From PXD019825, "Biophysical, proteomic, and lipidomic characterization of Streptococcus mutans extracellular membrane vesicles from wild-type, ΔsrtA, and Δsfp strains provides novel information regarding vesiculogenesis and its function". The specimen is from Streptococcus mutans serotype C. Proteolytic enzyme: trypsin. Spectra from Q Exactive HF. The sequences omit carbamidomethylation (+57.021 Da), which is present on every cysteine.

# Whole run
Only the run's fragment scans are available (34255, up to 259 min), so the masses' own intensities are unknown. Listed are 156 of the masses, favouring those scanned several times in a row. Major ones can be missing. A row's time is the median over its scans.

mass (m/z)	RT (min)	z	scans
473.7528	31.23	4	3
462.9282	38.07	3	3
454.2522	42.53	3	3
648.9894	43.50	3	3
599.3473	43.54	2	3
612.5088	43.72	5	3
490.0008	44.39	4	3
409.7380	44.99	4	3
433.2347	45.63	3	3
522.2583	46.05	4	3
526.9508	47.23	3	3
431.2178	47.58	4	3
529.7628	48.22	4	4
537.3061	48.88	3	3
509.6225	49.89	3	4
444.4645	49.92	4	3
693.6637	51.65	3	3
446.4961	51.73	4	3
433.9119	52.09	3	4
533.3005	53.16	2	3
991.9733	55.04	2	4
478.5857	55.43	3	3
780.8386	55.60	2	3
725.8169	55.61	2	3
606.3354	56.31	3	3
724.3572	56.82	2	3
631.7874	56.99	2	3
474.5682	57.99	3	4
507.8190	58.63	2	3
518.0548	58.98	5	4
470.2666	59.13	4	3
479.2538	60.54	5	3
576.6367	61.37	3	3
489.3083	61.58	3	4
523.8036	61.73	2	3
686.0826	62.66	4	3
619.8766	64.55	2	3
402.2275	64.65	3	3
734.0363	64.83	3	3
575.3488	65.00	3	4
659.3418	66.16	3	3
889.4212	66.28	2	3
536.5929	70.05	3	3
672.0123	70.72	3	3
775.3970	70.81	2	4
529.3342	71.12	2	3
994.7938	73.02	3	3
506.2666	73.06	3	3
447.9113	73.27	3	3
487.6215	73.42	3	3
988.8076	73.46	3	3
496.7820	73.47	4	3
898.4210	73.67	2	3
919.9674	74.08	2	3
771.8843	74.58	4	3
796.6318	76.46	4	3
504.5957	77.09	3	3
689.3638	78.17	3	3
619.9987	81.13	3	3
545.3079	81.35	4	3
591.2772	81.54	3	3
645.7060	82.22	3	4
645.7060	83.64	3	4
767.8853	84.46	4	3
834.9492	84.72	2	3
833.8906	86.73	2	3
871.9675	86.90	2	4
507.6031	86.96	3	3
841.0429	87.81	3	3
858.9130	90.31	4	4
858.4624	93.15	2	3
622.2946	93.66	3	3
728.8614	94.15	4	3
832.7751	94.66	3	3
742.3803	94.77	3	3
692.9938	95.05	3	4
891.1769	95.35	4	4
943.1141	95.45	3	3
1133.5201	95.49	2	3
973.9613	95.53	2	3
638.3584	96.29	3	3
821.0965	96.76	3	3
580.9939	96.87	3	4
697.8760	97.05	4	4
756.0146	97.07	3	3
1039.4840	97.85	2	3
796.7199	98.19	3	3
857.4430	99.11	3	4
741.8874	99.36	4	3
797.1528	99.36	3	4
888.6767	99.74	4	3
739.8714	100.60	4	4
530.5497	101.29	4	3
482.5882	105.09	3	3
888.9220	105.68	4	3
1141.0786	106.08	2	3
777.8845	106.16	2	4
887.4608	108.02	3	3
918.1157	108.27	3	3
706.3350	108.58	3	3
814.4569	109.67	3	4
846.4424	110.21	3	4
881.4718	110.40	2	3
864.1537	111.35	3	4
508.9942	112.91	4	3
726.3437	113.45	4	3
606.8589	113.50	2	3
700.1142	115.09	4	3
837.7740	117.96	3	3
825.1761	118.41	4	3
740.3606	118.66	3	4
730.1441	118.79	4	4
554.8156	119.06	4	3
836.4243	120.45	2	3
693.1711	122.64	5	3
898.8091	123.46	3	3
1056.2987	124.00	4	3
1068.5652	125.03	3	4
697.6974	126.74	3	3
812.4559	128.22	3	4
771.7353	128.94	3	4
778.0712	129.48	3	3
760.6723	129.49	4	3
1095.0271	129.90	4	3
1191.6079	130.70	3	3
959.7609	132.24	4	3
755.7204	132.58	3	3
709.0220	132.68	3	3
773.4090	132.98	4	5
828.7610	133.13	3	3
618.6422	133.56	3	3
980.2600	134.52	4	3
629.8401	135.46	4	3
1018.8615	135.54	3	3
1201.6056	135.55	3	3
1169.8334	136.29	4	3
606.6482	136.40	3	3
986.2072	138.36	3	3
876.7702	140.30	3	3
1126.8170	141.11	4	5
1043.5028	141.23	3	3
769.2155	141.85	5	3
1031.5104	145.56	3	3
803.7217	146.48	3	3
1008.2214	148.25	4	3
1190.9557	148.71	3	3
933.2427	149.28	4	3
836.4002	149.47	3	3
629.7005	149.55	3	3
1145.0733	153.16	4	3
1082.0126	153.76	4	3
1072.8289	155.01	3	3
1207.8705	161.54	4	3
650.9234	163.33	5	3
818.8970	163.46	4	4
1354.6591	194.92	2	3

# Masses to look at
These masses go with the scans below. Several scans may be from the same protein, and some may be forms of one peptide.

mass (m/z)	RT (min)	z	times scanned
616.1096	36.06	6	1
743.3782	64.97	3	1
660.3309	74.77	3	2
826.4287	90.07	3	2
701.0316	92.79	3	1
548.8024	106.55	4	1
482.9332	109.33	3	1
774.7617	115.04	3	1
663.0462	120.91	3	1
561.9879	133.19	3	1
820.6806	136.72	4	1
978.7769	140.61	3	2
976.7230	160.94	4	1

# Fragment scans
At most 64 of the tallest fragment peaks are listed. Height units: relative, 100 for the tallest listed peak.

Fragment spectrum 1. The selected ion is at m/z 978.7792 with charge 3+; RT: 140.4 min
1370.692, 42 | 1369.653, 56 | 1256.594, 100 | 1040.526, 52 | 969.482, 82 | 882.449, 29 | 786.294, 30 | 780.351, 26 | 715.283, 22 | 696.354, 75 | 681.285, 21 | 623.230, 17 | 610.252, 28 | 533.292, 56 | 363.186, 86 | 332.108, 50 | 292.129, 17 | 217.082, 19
Putative IDs:
1. TDDYQYPSYFDAVISEASSVYGISEK (0.90)
Fragment annotation: 363.186 (y(3)), 533.292 (y(5)), 696.354 (y(6)), 882.449 (y(8)), 969.482 (y(9)), 1040.526 (y(10)), 1256.594 (y(12)), 217.082 (b(2)), 332.108 (b(3)), 623.230 (b(5)), 786.294 (b(6)), 292.129 (int YQ), 610.252 (int PSYFD), 681.285 (int PSYFDA)

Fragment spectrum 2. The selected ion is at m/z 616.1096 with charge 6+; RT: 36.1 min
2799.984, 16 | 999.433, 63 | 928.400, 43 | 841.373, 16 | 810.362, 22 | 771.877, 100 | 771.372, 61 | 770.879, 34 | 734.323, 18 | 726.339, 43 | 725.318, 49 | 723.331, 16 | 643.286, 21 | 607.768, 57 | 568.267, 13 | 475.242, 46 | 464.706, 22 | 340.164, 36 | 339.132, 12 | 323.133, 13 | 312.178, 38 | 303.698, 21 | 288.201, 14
Putative IDs:
1. NIDHQDSKEVENGMPQNLDNQASQASDNHYHR (0.90)
Fragment annotation: 312.178 (y(2)), 475.242 (y(3)), 726.339 (y(5)), 841.373 (y(6)), 928.400 (y(7)), 464.706 (y(7)^2), 999.433 (y(8)), 607.768 (y(10)^2), 643.286 (y(11)^2), 725.318 (b(13)-NH3^2), 340.164 (int PQN)

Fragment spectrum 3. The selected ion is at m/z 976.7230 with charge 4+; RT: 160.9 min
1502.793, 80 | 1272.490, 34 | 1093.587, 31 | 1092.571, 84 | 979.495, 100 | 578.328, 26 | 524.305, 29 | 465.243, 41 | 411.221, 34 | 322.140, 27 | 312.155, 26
Putative IDs:
1. TGTTETNFDSNLASDQWVIGYTPDVVISQWLGFNK (0.60)
2. anything else (0.40)
Fragment annotation: 465.243 (y(4)), 578.328 (y(5)), 979.495 (y(8)), 1092.571 (y(9)), 1502.793 (y(13)), 312.155 (int PDV), 322.140 (int GYT), 411.221 (int PDVV), 524.305 (int PDVVI)

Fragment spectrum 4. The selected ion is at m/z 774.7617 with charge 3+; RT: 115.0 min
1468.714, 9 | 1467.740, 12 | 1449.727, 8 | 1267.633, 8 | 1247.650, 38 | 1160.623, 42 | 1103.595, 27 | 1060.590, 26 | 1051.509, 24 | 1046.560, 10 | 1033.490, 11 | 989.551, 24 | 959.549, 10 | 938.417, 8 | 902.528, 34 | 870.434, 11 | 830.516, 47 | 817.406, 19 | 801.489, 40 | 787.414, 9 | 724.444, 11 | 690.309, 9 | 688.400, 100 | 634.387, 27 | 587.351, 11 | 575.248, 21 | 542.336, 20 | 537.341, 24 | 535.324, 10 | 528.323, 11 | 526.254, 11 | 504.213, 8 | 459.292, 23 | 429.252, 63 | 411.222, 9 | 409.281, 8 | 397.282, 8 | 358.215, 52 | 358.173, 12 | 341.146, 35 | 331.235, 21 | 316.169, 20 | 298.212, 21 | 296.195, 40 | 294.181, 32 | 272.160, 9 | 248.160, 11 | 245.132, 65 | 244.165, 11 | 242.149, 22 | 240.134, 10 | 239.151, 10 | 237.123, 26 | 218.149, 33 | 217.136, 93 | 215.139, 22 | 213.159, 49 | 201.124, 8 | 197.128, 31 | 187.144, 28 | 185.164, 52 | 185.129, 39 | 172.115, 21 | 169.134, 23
Putative IDs:
1. MLLAIVTLGYSGGGSTITQQLAK (0.99)
Fragment annotation: 218.149 (y(2)), 331.235 (y(3)), 459.292 (y(4)), 587.351 (y(5)), 294.181 (y(5)^2), 688.400 (y(6)), 801.489 (y(7)), 902.528 (y(8)), 989.551 (y(9)), 1103.595 (y(11)), 1160.623 (y(12)), 1247.650 (y(13)), 1467.740 (y(15)), 245.132 (b(2)), 358.215 (b(3)), 429.252 (b(4)), 542.336 (b(5)), 201.124 (y(2)-NH3), 1449.727 (y(15)-H2O), 724.444 (b(7)-H2O), 217.136 (a(2)), 185.129 (int LA), 185.164 (int IV-CO), 187.144 (int TL-CO), 197.128 (int TL-H2O), 213.159 (int IV), 215.139 (int TL), 242.149 (int QL), 272.160 (int TLG), 298.212 (int LLA), 358.173 (int TQQ), 397.282 (int LAIV)

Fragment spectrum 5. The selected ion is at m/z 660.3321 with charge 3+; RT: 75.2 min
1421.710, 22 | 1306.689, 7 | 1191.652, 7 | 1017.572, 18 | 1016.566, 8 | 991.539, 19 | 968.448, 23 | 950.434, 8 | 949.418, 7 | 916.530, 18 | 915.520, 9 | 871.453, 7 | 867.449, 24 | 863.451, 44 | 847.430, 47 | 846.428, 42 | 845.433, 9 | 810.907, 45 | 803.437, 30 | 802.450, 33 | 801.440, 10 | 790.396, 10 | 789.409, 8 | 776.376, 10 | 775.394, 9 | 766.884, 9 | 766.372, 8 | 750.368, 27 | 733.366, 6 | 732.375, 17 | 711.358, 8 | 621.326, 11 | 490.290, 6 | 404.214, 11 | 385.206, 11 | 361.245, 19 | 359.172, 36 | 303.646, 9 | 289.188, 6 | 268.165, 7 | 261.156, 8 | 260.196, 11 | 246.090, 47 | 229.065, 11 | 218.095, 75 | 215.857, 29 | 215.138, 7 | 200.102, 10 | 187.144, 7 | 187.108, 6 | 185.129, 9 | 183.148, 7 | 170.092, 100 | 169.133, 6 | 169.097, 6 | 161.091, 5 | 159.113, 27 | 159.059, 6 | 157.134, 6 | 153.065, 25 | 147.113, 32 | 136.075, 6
Putative IDs:
1. NMLAQDDSLKIEMETIK (0.99)
Fragment annotation: 147.113 (y(1)), 260.196 (y(2)), 361.245 (y(3)), 490.290 (y(4)), 621.326 (y(5)), 750.368 (y(6)), 863.451 (y(7)), 991.539 (y(8)), 1191.652 (y(10)), 1306.689 (y(11)), 1421.710 (y(12)), 711.358 (y(12)^2), 775.394 (y(13)^2), 810.907 (y(14)^2), 867.449 (y(15)^2), 246.090 (b(2)), 359.172 (b(3)), 845.433 (y(7)-H2O), 846.428 (y(7)-NH3), 766.884 (y(13)-NH3^2), 229.065 (b(2)-NH3), 218.095 (a(2)), 157.134 (int LA-CO), 185.129 (int LA), 187.144 (int TI-CO), 200.102 (int AQ), 215.138 (int TI)

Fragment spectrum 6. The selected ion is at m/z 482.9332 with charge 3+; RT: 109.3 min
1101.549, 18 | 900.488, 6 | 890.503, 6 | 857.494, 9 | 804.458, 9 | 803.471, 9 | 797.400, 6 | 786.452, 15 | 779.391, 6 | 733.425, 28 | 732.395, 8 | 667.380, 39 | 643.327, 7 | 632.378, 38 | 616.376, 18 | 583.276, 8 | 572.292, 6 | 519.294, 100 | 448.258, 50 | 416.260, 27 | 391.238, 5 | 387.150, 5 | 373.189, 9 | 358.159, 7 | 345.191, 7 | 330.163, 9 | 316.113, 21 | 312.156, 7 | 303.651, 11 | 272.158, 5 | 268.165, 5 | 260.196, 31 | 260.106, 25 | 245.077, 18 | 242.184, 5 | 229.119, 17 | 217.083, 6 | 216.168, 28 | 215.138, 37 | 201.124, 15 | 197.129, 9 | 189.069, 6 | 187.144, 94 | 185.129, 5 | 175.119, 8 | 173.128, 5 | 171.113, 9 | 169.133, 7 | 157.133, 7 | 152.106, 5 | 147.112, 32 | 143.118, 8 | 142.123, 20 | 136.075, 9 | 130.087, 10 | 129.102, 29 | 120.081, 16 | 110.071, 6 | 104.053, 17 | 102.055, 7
Putative IDs:
1. LTLDEAATLAGMLK (0.99)
Fragment annotation: 147.112 (y(1)), 260.196 (y(2)), 391.238 (y(3)), 448.258 (y(4)), 519.294 (y(5)), 632.378 (y(6)), 733.425 (y(7)), 804.458 (y(8)), 215.138 (b(2)), 572.292 (b(5)), 643.327 (b(6)), 129.102 (y(1)-H2O), 130.087 (y(1)-NH3), 242.184 (y(2)-H2O), 786.452 (y(8)-H2O), 857.494 (y(9)-H2O), 1101.549 (y(11)-H2O), 197.129 (b(2)-H2O), 797.400 (b(8)-H2O), 187.144 (a(2)), 157.133 (int LA-CO), 185.129 (int LA), 189.069 (int GM), 201.124 (int LD-CO), 217.083 (int DE-CO), 229.119 (int LD), 245.077 (int DE), 260.106 (int AGM), 312.156 (int TLD-H2O), 316.113 (int DEA), 330.163 (int TLD), 358.159 (int LDE), 373.189 (int LAGM), 387.150 (int DEAA), 102.055 (E immonium), 104.053 (M immonium)

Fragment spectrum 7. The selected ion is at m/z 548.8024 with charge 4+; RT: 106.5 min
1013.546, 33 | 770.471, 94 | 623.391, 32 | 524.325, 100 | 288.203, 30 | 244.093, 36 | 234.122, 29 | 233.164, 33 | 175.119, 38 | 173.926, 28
Putative IDs:
1. IKYISAENFINEFVVHIR (0.90)
Fragment annotation: 175.119 (y(1)), 288.203 (y(2)), 524.325 (y(4)), 623.391 (y(5)), 770.471 (y(6)), 1013.546 (y(8)), 244.093 (int EN)

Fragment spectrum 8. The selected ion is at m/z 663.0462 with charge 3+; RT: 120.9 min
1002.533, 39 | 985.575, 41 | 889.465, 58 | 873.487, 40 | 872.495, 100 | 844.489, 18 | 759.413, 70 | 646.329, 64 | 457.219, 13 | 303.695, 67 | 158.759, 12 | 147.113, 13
Putative IDs:
1. FRNLDLLLIDDIQSLAK (0.90)
Fragment annotation: 147.113 (y(1)), 889.465 (y(8)), 1002.533 (y(9)), 646.329 (b(5)), 759.413 (b(6)), 872.495 (b(7)), 985.575 (b(8))

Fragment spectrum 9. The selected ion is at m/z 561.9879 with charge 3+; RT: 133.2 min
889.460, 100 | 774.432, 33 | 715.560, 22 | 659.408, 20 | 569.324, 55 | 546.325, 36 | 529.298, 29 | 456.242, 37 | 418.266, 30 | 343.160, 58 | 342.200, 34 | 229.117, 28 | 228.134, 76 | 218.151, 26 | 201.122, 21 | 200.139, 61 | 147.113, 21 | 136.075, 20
Relative to scan 8, this peptide measures about 303.17 Da lighter. The peaks in common include that scan's y(1) and y(8). Shifted by that mass: scan 8's b(5) to 343.160 (b(3) here), b(6) to 456.242 (b(4) here), b(7) to 569.324 (b(5) here).
Putative IDs:
1. NLDLLLIDDIQSLAK (0.99)
Fragment annotation: 147.113 (y(1)), 218.151 (y(2)), 418.266 (y(4)), 546.325 (y(5)), 659.408 (y(6)), 774.432 (y(7)), 889.460 (y(8)), 228.134 (b(2)), 343.160 (b(3)), 456.242 (b(4)), 569.324 (b(5)), 201.122 (y(2)-NH3), 529.298 (y(5)-NH3), 200.139 (a(2)), 229.117 (int LD), 342.200 (int LDL)

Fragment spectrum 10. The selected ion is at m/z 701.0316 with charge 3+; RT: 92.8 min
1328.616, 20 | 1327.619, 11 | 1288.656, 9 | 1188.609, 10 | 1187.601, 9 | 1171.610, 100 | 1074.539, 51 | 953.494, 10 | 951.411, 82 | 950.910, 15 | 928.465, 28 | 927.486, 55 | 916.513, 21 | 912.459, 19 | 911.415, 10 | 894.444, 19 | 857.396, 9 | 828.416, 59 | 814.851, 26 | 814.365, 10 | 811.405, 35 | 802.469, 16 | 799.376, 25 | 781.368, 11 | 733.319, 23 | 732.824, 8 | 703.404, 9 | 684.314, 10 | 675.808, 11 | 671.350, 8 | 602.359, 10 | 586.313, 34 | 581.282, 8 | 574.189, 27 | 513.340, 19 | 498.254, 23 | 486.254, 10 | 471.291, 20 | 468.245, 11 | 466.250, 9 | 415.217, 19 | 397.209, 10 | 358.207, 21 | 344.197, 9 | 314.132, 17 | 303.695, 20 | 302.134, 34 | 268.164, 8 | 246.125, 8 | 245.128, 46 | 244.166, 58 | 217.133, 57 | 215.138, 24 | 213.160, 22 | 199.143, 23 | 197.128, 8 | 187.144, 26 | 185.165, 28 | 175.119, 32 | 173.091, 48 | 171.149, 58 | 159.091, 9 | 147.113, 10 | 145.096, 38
Putative IDs:
1. TAELATETLPFVQNDLNPK (0.99)
Fragment annotation: 147.113 (y(1)), 244.166 (y(2)), 358.207 (y(3)), 471.291 (y(4)), 586.313 (y(5)), 828.416 (y(7)), 927.486 (y(8)), 1171.610 (y(10)), 173.091 (b(2)), 302.134 (b(3)), 415.217 (b(4)), 486.254 (b(5)), 397.209 (b(4)-H2O), 468.245 (b(5)-H2O), 799.376 (b(8)-H2O), 912.459 (b(9)-H2O), 145.096 (a(2)), 187.144 (int TL-CO), 197.128 (int TL-H2O), 215.138 (int TL), 217.133 (int PF-CO), 245.128 (int PF), 344.197 (int PFV)

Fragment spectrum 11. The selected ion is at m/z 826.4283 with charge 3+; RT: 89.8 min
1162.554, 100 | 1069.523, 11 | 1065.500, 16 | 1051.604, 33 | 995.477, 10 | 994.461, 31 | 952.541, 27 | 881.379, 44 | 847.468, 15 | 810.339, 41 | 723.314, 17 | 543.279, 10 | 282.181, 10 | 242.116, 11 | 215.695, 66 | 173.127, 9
Putative IDs:
1. SPGSTIKPLAVYTPAIASGWSMDK (0.90)
Fragment annotation: 723.314 (y(6)), 810.339 (y(7)), 881.379 (y(8)), 994.461 (y(9)), 1065.500 (y(10)), 1162.554 (y(11)), 242.116 (b(3)), 543.279 (b(6)), 952.541 (b(10)), 1051.604 (b(11)), 282.181 (int PLA)

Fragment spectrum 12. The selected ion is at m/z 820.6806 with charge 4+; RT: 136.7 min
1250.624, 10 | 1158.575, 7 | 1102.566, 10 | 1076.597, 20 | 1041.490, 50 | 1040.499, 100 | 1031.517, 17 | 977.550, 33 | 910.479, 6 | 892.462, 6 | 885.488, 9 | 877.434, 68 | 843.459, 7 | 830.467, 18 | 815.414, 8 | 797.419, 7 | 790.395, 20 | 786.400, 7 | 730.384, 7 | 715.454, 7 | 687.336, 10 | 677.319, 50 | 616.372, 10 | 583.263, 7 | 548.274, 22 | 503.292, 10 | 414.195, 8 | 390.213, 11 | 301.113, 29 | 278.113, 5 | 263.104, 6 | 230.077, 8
Putative IDs:
1. LTLDEAATLAGMLKGPGIYNPLYSIENATSR (0.60)
2. anything else (0.40)
Fragment annotation: 548.274 (y(5)), 677.319 (y(6)), 790.395 (y(7)), 877.434 (y(8)), 1040.499 (y(9)), 1250.624 (y(11)), 815.414 (b(8)), 797.419 (b(8)-H2O), 910.479 (b(9)-H2O), 278.113 (int YN)

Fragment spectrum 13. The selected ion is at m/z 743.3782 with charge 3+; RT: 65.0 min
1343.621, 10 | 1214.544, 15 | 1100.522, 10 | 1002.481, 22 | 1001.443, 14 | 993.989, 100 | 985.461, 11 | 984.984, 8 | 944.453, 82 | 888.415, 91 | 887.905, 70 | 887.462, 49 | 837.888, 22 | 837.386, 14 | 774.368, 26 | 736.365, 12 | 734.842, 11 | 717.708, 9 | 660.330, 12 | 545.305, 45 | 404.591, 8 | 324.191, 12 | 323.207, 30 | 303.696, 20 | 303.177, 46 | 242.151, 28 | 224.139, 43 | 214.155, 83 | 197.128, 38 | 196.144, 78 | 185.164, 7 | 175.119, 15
Putative IDs:
1. QIVLTSDRTPDDLNDLEQR (0.99)
Fragment annotation: 175.119 (y(1)), 303.177 (y(2)), 545.305 (y(4)), 660.330 (y(5)), 774.368 (y(6)), 887.462 (y(7)), 1002.481 (y(8)), 1214.544 (y(10)), 736.365 (y(12)^2), 837.386 (y(14)^2), 887.905 (y(15)^2), 944.453 (y(16)^2), 993.989 (y(17)^2), 242.151 (b(2)), 985.461 (y(8)-NH3), 984.984 (y(17)-H2O^2), 224.139 (b(2)-H2O), 323.207 (b(3)-H2O), 324.191 (b(3)-NH3), 214.155 (a(2)), 837.888 (y(14)^2 iso1), 888.415 (y(15)^2 iso1)

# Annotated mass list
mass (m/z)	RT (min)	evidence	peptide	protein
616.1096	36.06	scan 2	NIDHQDSKEVENGMPQNLDNQASQASDNHYHR	pbp2a
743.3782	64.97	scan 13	QIVLTSDRTPDDLNDLEQR	dnaA
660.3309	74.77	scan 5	NMLAQDDSLKIEMETIK	dnaA
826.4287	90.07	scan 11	SPGSTIKPLAVYTPAIASGWSMDK	pbp2a
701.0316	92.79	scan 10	TAELATETLPFVQNDLNPK	dnaA
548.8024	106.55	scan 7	IKYISAENFINEFVVHIR	dnaA
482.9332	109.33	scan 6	LTLDEAATLAGMLK	pbp2a
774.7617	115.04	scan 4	MLLAIVTLGYSGGGSTITQQLAK	pbp2a
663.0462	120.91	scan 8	FRNLDLLLIDDIQSLAK	dnaA
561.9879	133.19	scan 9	NLDLLLIDDIQSLAK	dnaA
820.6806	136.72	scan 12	LTLDEAATLAGMLKGPGIYNPLYSIENATSR (uncertain)	pbp2a, if the peptide is right
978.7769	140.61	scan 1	TDDYQYPSYFDAVISEASSVYGISEK	pbp2a
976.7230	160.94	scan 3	TGTTETNFDSNLASDQWVIGYTPDVVISQWLGFNK (uncertain)	pbp2a, if the peptide is right

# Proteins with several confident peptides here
- Scans 1, 2, 4, 6 and 11: 5 peptides of Penicillin-binding protein PBP2A (pbp2a, A0AAX1K1Z5). These scans cover residues 16-47, 173-195, 259-272, 328-353 and 435-458 of its 758 residues. Scans 3 and 12 may belong here too.
- Scans 5, 7, 8, 9, 10 and 13: 6 peptides of Chromosomal replication initiator protein DnaA (dnaA, Q8DWN9). These scans cover residues 97-115, 178-195, 206-222, 245-263 and 432-448 of its 452 residues.